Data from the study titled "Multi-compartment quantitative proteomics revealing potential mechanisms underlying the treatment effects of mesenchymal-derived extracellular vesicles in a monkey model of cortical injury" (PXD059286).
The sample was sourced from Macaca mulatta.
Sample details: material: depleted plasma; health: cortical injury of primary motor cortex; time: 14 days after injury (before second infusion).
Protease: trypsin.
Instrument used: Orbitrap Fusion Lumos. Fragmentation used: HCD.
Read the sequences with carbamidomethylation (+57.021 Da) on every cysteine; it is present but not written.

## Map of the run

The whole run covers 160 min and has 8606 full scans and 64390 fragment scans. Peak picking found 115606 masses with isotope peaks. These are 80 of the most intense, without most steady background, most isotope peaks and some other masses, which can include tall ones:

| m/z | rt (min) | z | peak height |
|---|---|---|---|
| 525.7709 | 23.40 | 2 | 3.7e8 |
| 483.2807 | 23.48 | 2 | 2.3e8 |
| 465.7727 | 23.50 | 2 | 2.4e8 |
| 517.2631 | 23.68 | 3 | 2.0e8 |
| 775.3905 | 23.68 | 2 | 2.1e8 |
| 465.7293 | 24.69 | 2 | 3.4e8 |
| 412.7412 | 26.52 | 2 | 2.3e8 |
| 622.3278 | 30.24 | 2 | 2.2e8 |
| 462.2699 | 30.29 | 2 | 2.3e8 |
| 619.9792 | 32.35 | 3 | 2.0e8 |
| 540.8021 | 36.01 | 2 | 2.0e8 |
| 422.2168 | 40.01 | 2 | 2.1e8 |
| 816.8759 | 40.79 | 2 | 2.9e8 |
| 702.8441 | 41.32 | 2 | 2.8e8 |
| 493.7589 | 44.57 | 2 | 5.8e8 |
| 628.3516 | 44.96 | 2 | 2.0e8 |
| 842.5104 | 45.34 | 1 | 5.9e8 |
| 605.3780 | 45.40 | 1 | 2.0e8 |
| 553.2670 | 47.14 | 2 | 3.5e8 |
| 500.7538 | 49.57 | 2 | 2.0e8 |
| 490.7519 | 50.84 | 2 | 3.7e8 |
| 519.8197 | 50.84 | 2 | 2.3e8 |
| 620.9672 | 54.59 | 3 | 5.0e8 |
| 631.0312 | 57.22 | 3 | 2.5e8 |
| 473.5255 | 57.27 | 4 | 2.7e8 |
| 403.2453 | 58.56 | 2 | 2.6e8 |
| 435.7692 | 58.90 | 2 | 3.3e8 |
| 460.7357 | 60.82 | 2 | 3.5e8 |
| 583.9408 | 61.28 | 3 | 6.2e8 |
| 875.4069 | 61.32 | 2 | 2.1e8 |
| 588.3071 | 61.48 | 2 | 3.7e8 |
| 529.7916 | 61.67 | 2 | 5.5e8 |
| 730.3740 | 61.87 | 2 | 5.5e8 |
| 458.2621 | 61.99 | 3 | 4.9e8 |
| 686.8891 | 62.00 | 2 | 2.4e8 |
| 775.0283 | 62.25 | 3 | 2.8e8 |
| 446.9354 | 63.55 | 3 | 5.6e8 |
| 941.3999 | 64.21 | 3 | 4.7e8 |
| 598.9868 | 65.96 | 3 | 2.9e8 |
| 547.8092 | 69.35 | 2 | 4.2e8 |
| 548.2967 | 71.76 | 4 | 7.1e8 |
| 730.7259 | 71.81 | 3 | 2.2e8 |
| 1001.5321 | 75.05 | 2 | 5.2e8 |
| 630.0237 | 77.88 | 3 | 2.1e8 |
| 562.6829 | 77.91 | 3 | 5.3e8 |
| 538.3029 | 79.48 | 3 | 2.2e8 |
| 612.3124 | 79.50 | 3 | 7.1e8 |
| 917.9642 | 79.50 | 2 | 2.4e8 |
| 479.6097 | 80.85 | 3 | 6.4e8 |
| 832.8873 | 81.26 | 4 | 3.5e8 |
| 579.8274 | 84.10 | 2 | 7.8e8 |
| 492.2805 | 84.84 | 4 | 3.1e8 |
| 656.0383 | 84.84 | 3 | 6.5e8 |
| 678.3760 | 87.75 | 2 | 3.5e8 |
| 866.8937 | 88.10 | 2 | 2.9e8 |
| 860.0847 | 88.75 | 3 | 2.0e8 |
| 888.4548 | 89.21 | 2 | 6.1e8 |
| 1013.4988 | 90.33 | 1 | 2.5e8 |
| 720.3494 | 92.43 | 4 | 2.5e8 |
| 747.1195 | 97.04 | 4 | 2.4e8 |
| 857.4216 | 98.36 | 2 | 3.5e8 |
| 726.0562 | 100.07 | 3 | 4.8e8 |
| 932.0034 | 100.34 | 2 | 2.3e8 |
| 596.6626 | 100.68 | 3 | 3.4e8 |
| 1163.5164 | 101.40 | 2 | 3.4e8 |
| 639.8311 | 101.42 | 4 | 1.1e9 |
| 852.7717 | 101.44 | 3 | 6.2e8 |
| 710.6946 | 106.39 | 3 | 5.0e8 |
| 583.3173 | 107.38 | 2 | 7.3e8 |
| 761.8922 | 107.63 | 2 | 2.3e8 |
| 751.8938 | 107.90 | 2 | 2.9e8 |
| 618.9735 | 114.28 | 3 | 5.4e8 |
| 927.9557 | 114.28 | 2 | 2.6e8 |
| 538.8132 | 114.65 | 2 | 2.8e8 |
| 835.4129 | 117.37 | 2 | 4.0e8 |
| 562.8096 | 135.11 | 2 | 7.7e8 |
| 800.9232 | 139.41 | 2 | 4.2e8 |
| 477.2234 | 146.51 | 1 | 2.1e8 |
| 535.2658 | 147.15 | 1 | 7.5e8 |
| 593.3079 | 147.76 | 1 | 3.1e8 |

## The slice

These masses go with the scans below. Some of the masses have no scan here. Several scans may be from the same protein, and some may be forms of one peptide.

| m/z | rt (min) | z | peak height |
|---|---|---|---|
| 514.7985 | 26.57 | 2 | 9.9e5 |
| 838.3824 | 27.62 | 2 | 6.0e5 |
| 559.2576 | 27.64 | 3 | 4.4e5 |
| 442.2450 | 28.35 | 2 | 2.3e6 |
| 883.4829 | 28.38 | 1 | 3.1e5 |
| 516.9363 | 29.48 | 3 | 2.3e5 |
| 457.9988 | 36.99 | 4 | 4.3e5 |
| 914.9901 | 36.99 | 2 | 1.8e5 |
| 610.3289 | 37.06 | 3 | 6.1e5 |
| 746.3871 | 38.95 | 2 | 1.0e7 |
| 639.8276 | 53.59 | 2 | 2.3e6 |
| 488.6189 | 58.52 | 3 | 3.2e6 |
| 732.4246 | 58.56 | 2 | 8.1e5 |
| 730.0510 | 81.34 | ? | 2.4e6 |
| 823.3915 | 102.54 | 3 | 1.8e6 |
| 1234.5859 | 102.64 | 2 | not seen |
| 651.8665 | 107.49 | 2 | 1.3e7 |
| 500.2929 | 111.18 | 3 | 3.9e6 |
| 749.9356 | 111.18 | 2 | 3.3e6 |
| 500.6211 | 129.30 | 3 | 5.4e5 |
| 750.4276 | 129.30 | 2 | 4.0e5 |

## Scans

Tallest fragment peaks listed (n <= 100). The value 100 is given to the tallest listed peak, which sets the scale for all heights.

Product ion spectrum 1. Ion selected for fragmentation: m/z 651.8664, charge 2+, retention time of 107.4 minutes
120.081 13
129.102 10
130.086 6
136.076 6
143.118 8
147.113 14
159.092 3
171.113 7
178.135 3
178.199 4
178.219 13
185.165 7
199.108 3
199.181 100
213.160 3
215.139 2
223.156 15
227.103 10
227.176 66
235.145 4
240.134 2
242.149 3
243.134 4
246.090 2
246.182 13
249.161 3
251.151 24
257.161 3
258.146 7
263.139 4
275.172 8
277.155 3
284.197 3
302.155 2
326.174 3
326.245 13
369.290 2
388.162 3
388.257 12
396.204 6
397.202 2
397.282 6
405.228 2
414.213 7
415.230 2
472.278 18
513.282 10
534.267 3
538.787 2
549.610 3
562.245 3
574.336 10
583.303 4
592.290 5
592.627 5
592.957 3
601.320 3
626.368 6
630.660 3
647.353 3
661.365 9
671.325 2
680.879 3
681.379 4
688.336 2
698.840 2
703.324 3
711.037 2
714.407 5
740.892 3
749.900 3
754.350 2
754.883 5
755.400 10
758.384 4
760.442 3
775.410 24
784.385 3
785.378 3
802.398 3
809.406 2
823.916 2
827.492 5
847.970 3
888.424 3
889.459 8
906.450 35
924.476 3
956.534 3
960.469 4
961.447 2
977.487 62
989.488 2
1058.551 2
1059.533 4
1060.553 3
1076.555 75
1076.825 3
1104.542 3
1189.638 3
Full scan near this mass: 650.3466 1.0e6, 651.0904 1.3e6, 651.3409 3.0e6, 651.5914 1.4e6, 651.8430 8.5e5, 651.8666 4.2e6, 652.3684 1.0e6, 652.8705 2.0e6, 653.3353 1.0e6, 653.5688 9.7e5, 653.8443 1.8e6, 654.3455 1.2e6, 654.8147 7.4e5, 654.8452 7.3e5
Proposed peptide: LIVAMNSWLQK - 0.99
From: Apolipoprotein B-100 (APOB, F7CEU1)
What each peak is: 147.113 y1 | 275.172 y2 | 388.257 y3 | 574.336 y4 | 661.365 y5 | 775.410 y6 | 906.450 y7 | 977.487 y8 | 1076.555 y9 | 538.787 y9++ | 1189.638 y10 | 227.176 b2 | 326.245 b3 | 397.282 b4 | 129.102 y1-H2O | 130.086 y1-NH3 | 257.161 y2-H2O | 258.146 y2-NH3 | 758.384 y6-NH3 | 960.469 y8-NH3 | 1058.551 y9-H2O | 1059.533 y9-NH3 | 199.181 a2 | 143.118 internal VA-CO | 171.113 internal VA | 185.165 internal IV-CO | 213.160 internal IV | 242.149 internal LQ | 246.090 internal MN | 284.197 internal IVA | 302.155 internal VAM | 388.162 internal NSW | 159.092 Imm-W

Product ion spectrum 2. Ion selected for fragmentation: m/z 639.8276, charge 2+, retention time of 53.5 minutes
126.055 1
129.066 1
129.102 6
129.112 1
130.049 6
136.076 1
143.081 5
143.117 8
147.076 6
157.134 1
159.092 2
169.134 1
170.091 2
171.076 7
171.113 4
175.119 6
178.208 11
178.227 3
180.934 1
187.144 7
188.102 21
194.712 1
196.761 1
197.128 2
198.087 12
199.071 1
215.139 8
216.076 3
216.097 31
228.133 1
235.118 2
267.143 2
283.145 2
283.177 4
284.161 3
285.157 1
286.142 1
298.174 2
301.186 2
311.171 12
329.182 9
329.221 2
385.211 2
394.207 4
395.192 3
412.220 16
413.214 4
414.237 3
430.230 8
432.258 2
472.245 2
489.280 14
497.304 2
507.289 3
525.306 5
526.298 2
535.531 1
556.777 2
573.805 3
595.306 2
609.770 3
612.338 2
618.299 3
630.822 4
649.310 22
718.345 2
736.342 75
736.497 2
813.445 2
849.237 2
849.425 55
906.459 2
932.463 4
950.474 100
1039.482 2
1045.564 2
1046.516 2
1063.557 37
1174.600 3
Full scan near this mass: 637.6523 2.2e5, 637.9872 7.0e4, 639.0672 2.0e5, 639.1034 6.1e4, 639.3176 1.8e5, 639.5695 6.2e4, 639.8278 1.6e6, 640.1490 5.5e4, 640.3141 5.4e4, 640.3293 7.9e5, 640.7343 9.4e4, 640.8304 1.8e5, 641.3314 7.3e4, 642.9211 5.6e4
Proposed peptide: NTLTLSCGGSLR - 0.99
From: Apolipoprotein B-100 (APOB, F7CEU1)
What each peak is: 175.119 y1 | 432.258 y4 | 489.280 y5 | 649.310 y6 | 736.342 y7 | 849.425 y8 | 950.474 y9 | 1063.557 y10 | 216.097 b2 | 329.182 b3 | 430.230 b4 | 932.463 y9-H2O | 573.805 y11-H2O++ | 198.087 b2-H2O | 199.071 b2-NH3 | 311.171 b3-H2O | 412.220 b4-H2O | 525.306 b5-H2O | 612.338 b6-H2O | 188.102 a2 | 301.186 a3 | 630.822 parent-H2O++ | 187.144 internal TL-CO | 197.128 internal TL-H2O | 215.139 internal TL

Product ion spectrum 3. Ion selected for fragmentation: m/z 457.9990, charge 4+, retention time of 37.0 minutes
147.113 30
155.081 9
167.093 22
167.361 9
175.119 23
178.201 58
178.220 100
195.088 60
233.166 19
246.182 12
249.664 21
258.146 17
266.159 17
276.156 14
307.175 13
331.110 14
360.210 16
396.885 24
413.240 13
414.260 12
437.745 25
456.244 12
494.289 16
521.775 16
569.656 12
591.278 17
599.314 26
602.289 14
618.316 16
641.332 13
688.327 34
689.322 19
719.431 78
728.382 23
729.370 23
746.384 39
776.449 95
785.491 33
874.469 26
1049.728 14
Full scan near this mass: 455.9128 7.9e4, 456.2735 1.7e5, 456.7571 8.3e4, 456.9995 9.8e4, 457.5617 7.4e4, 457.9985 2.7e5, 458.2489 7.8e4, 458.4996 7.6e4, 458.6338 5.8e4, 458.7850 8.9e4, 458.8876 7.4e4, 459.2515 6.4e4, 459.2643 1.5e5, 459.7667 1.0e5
Proposed peptide: HKFLDSNIKFSHVEK - 0.99
From: Apolipoprotein B-100 (APOB, F7CEU1)
What each peak is: 147.113 y1 | 276.156 y2 | 599.314 y5 | 746.384 y6 | 874.469 y7 | 437.745 y7++ | 494.289 y8++ | 396.885 y10+++ | 266.159 b2 | 641.332 b5 | 728.382 b6 | 258.146 y2-H2O | 729.370 y6-NH3

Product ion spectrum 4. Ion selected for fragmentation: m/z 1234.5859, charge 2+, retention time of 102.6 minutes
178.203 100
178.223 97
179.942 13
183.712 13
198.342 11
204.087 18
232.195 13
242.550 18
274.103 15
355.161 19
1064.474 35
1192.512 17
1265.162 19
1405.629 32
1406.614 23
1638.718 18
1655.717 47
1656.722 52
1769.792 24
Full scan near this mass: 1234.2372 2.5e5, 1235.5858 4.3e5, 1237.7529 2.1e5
Proposed peptide: ADSVVDLLSYNVQGSGEATYDHK - 0.60
From: Apolipoprotein B-100 (APOB, F7CEU1), if the peptide is right
What each peak is: 1064.474 y10 | 1192.512 y11 | 1405.629 y13 | 1655.717 y15 | 274.103 b3 | 1638.718 y15-NH3 | 355.161 b4-H2O | 1656.722 y15 iso1

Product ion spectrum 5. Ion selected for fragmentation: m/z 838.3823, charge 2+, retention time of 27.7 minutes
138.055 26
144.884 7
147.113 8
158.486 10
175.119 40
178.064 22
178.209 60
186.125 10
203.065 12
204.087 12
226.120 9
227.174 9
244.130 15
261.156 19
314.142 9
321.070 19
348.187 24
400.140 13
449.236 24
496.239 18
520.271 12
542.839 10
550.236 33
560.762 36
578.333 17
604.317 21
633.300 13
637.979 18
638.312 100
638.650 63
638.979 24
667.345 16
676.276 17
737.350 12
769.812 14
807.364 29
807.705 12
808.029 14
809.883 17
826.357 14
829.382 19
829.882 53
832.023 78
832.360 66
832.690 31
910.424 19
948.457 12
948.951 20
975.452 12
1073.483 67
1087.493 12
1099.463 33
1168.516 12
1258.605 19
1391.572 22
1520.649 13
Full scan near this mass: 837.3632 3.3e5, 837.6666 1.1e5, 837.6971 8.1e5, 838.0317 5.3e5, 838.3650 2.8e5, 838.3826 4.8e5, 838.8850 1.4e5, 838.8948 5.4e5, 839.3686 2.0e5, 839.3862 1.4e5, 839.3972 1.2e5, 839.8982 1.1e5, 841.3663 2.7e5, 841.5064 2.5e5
Proposed peptide: SDTNGKYENFATSNK - 0.99
From: Apolipoprotein B-100 (APOB, F7CEU1)
What each peak is: 147.113 y1 | 261.156 y2 | 348.187 y3 | 449.236 y4 | 520.271 y5 | 667.345 y6 | 910.424 y8 | 1073.483 y9 | 1258.605 y11 | 737.350 y13++ | 203.065 b2 | 244.130 y2-NH3 | 400.140 b4-H2O | 829.382 parent-H2O++

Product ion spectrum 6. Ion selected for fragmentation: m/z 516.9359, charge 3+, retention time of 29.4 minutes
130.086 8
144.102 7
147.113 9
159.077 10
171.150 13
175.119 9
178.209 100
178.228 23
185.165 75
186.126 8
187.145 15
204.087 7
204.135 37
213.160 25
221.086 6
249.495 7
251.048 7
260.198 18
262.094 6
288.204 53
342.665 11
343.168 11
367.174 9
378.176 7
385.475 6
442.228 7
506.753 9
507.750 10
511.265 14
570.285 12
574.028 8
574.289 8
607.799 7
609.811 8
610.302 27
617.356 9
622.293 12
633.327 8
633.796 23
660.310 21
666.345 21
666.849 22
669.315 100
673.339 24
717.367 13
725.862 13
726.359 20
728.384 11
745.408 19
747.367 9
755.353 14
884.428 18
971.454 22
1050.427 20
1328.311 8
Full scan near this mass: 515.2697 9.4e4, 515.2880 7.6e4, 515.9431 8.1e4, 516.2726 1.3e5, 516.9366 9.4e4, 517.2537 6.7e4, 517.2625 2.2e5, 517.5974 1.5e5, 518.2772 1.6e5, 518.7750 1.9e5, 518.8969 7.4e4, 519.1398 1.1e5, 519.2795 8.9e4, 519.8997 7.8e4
Proposed peptide: FREHNAKFSLDGK - 0.99
From: Apolipoprotein B-100 (APOB, F7CEU1)
What each peak is: 147.113 y1 | 204.135 y2 | 666.345 y6 | 570.285 b4 | 342.665 b5++ | 755.353 b6 | 378.176 b6++ | 442.228 b7++ | 673.339 b11++ | 130.086 y1-NH3 | 506.753 b8-H2O++ | 511.265 parent-NH3+++

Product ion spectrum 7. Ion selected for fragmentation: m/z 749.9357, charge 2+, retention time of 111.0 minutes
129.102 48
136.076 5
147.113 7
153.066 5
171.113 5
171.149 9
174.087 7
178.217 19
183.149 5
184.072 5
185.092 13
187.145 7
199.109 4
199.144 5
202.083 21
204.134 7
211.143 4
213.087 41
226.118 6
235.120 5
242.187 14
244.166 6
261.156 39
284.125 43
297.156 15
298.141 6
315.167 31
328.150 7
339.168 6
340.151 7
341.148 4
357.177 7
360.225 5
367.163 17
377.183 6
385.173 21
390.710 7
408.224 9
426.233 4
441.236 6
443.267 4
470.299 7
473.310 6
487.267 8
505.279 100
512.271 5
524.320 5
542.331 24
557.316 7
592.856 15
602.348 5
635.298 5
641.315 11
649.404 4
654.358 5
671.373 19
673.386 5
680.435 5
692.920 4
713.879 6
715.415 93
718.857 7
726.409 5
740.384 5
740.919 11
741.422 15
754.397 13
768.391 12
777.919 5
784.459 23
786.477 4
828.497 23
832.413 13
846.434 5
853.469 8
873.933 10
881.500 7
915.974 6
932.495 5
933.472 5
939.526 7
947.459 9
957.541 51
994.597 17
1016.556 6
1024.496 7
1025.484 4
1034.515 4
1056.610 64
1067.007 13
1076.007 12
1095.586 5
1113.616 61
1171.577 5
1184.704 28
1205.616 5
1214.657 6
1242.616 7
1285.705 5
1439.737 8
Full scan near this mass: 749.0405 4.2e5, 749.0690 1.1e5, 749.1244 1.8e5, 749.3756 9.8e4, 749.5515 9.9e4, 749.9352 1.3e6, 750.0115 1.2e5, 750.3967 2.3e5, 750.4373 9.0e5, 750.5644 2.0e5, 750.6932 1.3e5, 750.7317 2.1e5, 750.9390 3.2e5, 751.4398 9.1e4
Proposed peptide: NSLKVEIPLPFGGK - 0.99
From: Apolipoprotein B-100 (APOB, F7CEU1)
What each peak is: 147.113 y1 | 204.134 y2 | 261.156 y3 | 408.224 y4 | 505.279 y5 | 715.415 y7 | 828.497 y8 | 957.541 y9 | 1056.610 y10 | 1184.704 y11 | 592.856 y11++ | 649.404 y12++ | 692.920 y13++ | 202.083 b2 | 315.167 b3 | 542.331 b5 | 671.373 b6 | 784.459 b7 | 994.597 b9 | 129.102 y1-H2O | 939.526 y9-H2O | 184.072 b2-H2O | 297.156 b3-H2O | 298.141 b3-NH3 | 426.233 b4-NH3 | 524.320 b5-H2O | 174.087 a2 | 741.422 parent-NH3++ | 183.149 internal IP-CO | 211.143 internal IP | 242.187 internal LK | 470.299 internal LKVE

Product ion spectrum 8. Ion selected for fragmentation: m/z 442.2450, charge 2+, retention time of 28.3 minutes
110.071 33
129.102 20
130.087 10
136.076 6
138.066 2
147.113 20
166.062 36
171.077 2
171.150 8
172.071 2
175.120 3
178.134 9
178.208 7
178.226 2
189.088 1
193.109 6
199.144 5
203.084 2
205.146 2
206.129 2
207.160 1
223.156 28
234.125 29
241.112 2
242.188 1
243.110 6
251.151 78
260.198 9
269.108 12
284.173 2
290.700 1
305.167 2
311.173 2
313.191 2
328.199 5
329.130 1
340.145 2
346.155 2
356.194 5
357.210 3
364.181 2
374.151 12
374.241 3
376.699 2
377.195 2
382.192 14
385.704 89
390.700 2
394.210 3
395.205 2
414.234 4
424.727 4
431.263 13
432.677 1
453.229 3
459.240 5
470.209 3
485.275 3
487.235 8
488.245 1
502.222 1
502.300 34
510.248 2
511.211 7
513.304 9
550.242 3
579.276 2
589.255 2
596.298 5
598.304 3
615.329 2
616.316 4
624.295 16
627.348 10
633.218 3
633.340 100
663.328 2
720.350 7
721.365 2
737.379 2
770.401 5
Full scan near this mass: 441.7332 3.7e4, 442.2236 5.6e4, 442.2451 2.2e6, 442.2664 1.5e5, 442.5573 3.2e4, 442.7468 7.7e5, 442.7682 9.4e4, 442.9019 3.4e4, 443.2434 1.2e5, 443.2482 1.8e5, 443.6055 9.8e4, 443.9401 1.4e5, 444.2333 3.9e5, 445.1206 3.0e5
Proposed peptide: LHMAGNLK - 0.99
From: Apolipoprotein B-100 (APOB, F7CEU1)
What each peak is: 147.113 y1 | 260.198 y2 | 374.241 y3 | 431.263 y4 | 502.300 y5 | 633.340 y6 | 770.401 y7 | 385.704 y7++ | 251.151 b2 | 382.192 b3 | 453.229 b4 | 510.248 b5 | 624.295 b6 | 737.379 b7 | 129.102 y1-H2O | 130.087 y1-NH3 | 242.188 y2-H2O | 414.234 y4-NH3 | 485.275 y5-NH3 | 616.316 y6-NH3 | 377.195 y7-NH3++ | 364.181 b3-H2O | 720.350 b7-NH3 | 223.156 a2 | 596.298 a6 | 172.071 internal GN | 203.084 internal MA | 241.112 internal HM-CO | 243.110 internal AGN | 269.108 internal HM | 340.145 internal HMA | 356.194 internal AGNL | 374.151 internal MAGN | 110.071 Imm-H

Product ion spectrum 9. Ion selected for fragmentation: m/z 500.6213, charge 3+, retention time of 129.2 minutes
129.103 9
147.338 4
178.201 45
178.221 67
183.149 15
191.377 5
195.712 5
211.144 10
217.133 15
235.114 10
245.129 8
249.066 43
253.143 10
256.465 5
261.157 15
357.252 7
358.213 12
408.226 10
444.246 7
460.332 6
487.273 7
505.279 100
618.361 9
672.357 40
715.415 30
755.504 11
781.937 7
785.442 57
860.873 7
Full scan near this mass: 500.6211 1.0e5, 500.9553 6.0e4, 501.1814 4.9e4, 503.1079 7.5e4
Relative to scan 7, the neutral mass is about 0.99 Da heavier. Shared peaks include that scan's y3, y4, y5 and y7. Shifted by that mass: scan 7's b6 to 672.357, b7 to 785.442.
Proposed peptide: N[Deamidated]SLKVEIPLPFGGK - 0.95
From: Apolipoprotein B-100 (APOB, F7CEU1)
What each peak is: 261.157 y3 | 408.226 y4 | 505.279 y5 | 253.143 y5++ | 618.361 y6 | 715.415 y7 | 358.213 y7++ | 444.246 b4 | 672.357 b6 | 785.442 b7 | 129.103 y1-H2O | 183.149 internal IP-CO | 211.144 internal IP | 217.133 internal PF-CO | 245.129 internal PF

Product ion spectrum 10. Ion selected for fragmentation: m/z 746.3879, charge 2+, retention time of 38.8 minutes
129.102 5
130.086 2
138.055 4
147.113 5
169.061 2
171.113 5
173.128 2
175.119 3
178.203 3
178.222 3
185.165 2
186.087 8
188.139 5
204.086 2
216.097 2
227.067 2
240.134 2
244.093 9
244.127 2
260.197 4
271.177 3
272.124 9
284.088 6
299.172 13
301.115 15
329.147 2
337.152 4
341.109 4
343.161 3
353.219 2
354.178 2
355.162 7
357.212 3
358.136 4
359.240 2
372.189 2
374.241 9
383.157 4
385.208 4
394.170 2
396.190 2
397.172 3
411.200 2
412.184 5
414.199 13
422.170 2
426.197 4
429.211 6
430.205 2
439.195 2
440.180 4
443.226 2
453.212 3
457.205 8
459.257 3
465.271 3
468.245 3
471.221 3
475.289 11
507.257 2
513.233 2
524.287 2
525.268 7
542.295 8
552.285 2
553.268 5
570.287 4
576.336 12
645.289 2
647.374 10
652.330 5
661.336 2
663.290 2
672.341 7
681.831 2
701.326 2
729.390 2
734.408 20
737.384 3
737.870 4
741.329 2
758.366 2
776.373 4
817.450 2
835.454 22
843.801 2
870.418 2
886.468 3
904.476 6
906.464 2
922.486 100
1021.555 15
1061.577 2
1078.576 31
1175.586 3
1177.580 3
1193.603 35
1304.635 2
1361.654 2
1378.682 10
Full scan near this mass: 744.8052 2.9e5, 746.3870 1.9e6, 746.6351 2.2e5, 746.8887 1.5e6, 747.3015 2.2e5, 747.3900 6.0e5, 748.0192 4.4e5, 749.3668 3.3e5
Proposed peptide: IGQDGVSTSATTNLK - 0.99
From: Apolipoprotein B-100 (APOB, F7CEU1)
What each peak is: 147.113 y1 | 260.197 y2 | 374.241 y3 | 475.289 y4 | 576.336 y5 | 647.374 y6 | 734.408 y7 | 835.454 y8 | 922.486 y9 | 1021.555 y10 | 1078.576 y11 | 1193.603 y12 | 661.336 y13++ | 1378.682 y14 | 171.113 b2 | 299.172 b3 | 414.199 b4 | 471.221 b5 | 570.287 b6 | 758.366 b8 | 129.102 y1-H2O | 130.086 y1-NH3 | 357.212 y3-NH3 | 817.450 y8-H2O | 904.476 y9-H2O | 1175.586 y12-H2O | 1304.635 y13-NH3 | 652.330 y13-H2O++ | 1361.654 y14-NH3 | 396.190 b4-H2O | 397.172 b4-NH3 | 453.212 b5-H2O | 553.268 b6-NH3 | 271.177 a3 | 443.226 a5 | 542.295 a6 | 737.384 parent-H2O++ | 737.870 parent-NH3++ | 186.087 internal GQ | 216.097 internal TN | 244.093 internal QD | 272.124 internal DGV | 301.115 internal GQD | 358.136 internal GQDG

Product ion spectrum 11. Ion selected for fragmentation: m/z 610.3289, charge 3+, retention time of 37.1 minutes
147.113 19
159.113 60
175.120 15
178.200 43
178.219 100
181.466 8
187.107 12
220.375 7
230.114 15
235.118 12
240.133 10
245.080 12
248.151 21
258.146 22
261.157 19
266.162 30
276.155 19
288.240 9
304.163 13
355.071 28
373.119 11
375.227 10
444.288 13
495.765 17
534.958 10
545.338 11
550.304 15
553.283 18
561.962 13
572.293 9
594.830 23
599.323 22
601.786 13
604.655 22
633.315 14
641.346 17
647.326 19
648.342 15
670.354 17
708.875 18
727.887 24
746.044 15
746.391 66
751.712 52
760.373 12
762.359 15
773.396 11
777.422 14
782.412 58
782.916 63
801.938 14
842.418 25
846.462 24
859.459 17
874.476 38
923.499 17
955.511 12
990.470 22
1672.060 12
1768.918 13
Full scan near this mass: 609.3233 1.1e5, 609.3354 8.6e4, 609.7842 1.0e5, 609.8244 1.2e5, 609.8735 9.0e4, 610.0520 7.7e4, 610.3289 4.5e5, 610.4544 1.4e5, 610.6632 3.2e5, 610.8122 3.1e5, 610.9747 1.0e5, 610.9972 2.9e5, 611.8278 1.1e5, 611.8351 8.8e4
Same neutral mass as scan 3, in a different charge state and at about the same time. The peaks in common include scan 3's b2, b5, y1, y2, y5, y6 and y7.
Proposed peptide: HKFLDSNIKFSHVEK - 0.99
From: Apolipoprotein B-100 (APOB, F7CEU1)
What each peak is: 147.113 y1 | 276.155 y2 | 375.227 y3 | 599.323 y5 | 746.391 y6 | 874.476 y7 | 594.830 y10++ | 708.875 y12++ | 782.412 y13++ | 846.462 y14++ | 266.162 b2 | 641.346 b5 | 842.418 b7 | 955.511 b8 | 727.887 b12++ | 777.422 b13++ | 258.146 y2-H2O | 773.396 y13-H2O++ | 248.151 b2-H2O | 604.655 parent-NH3+++ | 782.916 y13++ iso1

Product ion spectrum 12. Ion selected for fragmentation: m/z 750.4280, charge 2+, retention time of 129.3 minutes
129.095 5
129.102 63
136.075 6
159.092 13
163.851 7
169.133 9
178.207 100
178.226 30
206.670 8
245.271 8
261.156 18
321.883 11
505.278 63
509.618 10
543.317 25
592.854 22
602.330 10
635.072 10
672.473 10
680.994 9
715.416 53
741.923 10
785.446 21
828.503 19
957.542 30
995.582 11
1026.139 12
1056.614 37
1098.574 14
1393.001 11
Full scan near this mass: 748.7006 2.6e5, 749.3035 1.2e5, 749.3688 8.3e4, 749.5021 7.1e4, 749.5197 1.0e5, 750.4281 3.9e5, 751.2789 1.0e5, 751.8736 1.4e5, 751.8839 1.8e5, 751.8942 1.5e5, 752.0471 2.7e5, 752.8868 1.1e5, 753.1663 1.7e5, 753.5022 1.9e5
The same neutral mass as scan 9, in a different charge state and at about the same time. Recurring here: scan 9's b7, y3, y5 and y7.
Proposed peptide: N[Deamidated]SLKVEIPLPFGGK - 0.95
From: Apolipoprotein B-100 (APOB, F7CEU1)
What each peak is: 261.156 y3 | 505.278 y5 | 715.416 y7 | 828.503 y8 | 957.542 y9 | 1056.614 y10 | 592.854 y11++ | 543.317 b5 | 785.446 b7 | 995.582 b9 | 129.102 y1-H2O | 741.923 parent-NH3++

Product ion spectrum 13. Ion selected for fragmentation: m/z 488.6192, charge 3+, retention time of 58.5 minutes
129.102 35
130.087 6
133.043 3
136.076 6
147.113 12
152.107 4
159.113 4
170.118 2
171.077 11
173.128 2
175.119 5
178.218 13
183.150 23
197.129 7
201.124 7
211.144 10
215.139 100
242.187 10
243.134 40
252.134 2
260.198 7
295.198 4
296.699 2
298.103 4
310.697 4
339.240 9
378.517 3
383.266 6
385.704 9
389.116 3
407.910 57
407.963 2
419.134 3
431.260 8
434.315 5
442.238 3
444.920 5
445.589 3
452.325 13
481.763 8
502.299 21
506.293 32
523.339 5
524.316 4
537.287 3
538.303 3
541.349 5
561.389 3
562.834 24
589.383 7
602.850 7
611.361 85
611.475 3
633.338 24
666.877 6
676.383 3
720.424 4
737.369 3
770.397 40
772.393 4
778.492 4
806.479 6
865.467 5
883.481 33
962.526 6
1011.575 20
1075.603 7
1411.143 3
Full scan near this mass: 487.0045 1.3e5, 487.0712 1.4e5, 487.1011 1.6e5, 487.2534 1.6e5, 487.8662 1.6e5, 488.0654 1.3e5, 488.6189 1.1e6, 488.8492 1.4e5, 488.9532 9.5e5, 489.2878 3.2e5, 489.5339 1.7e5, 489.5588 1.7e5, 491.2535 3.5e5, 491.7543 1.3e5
Against scan 8, this peptide measures about 580.36 Da heavier. Shared peaks include scan 8's y1, y2, y4, y5, y6, y7 and y7++.
Proposed peptide: LEPLKLHMAGNLK - 0.99
From: Apolipoprotein B-100 (APOB, F7CEU1)
What each peak is: 147.113 y1 | 260.198 y2 | 431.260 y4 | 502.299 y5 | 633.338 y6 | 770.397 y7 | 385.704 y7++ | 883.481 y8 | 1011.575 y9 | 506.293 y9++ | 562.834 y10++ | 611.361 y11++ | 407.910 y11+++ | 243.134 b2 | 129.102 y1-H2O | 130.087 y1-NH3 | 242.187 y2-H2O | 602.850 y11-NH3++ | 666.877 y12-H2O++ | 215.139 a2 | 183.150 internal PL-CO | 211.144 internal PL | 339.240 internal PLK | 452.325 internal PLKL | 589.383 internal PLKLH | 720.424 internal PLKLHM

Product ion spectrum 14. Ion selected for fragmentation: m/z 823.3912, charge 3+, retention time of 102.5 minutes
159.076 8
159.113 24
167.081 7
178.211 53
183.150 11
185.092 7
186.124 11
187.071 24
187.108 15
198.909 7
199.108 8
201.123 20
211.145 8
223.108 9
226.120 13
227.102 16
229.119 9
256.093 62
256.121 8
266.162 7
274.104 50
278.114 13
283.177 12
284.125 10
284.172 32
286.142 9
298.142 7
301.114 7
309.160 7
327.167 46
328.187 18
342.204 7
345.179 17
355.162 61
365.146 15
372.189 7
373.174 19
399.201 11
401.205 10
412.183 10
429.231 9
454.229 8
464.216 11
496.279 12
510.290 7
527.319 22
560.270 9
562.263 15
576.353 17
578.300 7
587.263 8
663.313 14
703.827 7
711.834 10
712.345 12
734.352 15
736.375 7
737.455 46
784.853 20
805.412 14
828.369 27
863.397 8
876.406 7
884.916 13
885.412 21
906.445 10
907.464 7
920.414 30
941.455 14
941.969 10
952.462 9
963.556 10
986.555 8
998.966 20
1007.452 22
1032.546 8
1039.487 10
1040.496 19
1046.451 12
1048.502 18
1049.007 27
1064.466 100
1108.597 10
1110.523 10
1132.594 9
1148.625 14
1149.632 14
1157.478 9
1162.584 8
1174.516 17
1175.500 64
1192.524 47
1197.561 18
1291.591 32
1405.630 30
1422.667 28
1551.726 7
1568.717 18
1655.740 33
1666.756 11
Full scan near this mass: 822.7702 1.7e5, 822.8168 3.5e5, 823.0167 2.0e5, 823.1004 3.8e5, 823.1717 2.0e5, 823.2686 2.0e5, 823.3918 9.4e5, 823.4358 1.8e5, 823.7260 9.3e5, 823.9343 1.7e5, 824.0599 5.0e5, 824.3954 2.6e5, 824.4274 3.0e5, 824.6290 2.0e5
Proposed peptide: ADSVVDLLSYNVQGSGEATYDHK - 0.99
From: Apolipoprotein B-100 (APOB, F7CEU1)
What each peak is: 284.172 y2 | 399.201 y3 | 562.263 y4 | 663.313 y5 | 734.352 y6 | 863.397 y7 | 920.414 y8 | 1007.452 y9 | 1064.466 y10 | 1192.524 y11 | 1291.591 y12 | 1405.630 y13 | 1568.717 y14 | 784.853 y14++ | 1655.740 y15 | 828.369 y15++ | 884.916 y16++ | 941.455 y17++ | 998.966 y18++ | 1048.502 y19++ | 187.071 b2 | 274.104 b3 | 373.174 b4 | 587.263 b6 | 266.162 y2-H2O | 1046.451 y10-H2O | 1174.516 y11-H2O | 1175.500 y11-NH3 | 876.406 y16-NH3++ | 1039.487 y19-H2O++ | 256.093 b3-H2O | 355.162 b4-H2O | 454.229 b5-H2O | 159.076 a2 | 345.179 a4 | 159.113 internal SV-CO | 187.108 internal SV | 201.123 internal LS | 229.119 internal DL | 278.114 internal YN | 328.187 internal VDL | 342.204 internal DLL | 365.146 internal SYN | 372.189 internal VQGS | 401.205 internal DSVV | 464.216 internal SYNV | 885.412 y16++ iso1 | 1049.007 y19++ iso1

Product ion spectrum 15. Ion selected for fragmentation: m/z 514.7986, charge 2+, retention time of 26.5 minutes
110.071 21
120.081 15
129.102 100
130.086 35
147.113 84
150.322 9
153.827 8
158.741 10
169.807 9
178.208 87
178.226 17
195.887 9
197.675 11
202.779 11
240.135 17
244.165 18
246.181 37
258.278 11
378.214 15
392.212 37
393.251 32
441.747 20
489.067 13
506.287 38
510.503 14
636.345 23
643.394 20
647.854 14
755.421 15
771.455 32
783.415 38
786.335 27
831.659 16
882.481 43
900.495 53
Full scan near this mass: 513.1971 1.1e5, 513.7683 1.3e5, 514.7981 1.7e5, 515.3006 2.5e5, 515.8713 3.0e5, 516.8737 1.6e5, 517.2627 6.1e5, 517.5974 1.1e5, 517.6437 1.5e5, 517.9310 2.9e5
Proposed peptide: KEQHLFVK - 0.99
From: Apolipoprotein B-100 (APOB, F7CEU1)
What each peak is: 147.113 y1 | 246.181 y2 | 393.251 y3 | 643.394 y5 | 771.455 y6 | 900.495 y7 | 636.345 b5 | 783.415 b6 | 392.212 b6++ | 882.481 b7 | 441.747 b7++ | 129.102 y1-H2O | 130.086 y1-NH3 | 240.135 b2-H2O | 755.421 a6 | 506.287 parent-NH3++ | 110.071 Imm-H | 120.081 Imm-F

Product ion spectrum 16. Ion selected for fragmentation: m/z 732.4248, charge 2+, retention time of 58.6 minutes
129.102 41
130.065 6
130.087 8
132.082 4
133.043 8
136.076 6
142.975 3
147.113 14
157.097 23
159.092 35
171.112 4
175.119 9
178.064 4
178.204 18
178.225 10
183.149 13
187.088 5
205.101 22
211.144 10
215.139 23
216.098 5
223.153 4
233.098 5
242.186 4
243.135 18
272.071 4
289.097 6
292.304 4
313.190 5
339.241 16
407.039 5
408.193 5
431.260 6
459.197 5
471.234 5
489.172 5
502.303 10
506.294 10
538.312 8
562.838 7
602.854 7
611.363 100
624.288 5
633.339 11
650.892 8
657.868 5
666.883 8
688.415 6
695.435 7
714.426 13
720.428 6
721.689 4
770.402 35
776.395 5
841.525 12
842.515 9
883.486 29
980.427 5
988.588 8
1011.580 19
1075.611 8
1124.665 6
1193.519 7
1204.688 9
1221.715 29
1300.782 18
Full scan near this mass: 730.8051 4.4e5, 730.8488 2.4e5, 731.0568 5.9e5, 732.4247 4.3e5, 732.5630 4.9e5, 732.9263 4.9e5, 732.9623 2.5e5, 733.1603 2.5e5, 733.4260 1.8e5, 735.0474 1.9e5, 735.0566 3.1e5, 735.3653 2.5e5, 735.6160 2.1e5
The same neutral mass as scan 13, in a different charge state and at about the same time. Recurring here: that scan's y5, y6, y7, y8, y9, y9++, y10++ and y11++.
Proposed peptide: LEPLKLHMAGNLK - 0.99
From: Apolipoprotein B-100 (APOB, F7CEU1)
What each peak is: 147.113 y1 | 431.260 y4 | 502.303 y5 | 633.339 y6 | 770.402 y7 | 883.486 y8 | 1011.580 y9 | 506.294 y9++ | 1124.665 y10 | 562.838 y10++ | 1221.715 y11 | 611.363 y11++ | 243.135 b2 | 129.102 y1-H2O | 130.087 y1-NH3 | 242.186 y2-H2O | 1204.688 y11-NH3 | 602.854 y11-NH3++ | 666.883 y12-H2O++ | 215.139 a2 | 183.149 internal PL-CO | 211.144 internal PL | 339.241 internal PLK | 720.428 internal PLKLHM

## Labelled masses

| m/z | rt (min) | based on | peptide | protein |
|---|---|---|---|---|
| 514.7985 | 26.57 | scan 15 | KEQHLFVK | APOB |
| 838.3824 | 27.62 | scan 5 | SDTNGKYENFATSNK | APOB |
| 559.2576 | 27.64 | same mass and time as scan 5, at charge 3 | SDTNGKYENFATSNK | APOB |
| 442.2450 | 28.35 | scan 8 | LHMAGNLK | APOB |
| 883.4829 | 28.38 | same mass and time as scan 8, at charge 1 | LHMAGNLK | APOB |
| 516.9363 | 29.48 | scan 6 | FREHNAKFSLDGK | APOB |
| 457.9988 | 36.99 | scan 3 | HKFLDSNIKFSHVEK | APOB |
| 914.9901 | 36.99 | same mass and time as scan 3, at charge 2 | HKFLDSNIKFSHVEK | APOB |
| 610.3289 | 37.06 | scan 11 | HKFLDSNIKFSHVEK | APOB |
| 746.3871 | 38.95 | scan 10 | IGQDGVSTSATTNLK | APOB |
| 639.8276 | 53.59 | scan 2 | NTLTLSCGGSLR | APOB |
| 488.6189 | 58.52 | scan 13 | LEPLKLHMAGNLK | APOB |
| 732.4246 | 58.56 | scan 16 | LEPLKLHMAGNLK | APOB |
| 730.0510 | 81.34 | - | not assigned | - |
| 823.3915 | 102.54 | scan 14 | ADSVVDLLSYNVQGSGEATYDHK | APOB |
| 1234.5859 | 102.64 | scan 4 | ADSVVDLLSYNVQGSGEATYDHK (uncertain) | APOB, if the peptide is right |
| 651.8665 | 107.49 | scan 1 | LIVAMNSWLQK | APOB |
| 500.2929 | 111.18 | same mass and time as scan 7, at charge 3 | NSLKVEIPLPFGGK | APOB |
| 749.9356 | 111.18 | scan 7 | NSLKVEIPLPFGGK | APOB |
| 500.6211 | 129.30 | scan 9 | N[Deamidated]SLKVEIPLPFGGK | APOB |
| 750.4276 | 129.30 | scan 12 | N[Deamidated]SLKVEIPLPFGGK | APOB |

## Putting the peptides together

- Scans 1, 2, 3, 5, 6, 7, 8, 9, 10, 11, 12, 13, 14, 15 and 16: 11 peptides of Apolipoprotein B-100 (APOB, F7CEU1). These scans cover residues 1226-1236, 1288-1301, 1389-1438, 1471-1478, 1568-1582, 1643-1657, 1686-1698 and 1812-1824 of its 4555 residues. Scan 4 may belong here too.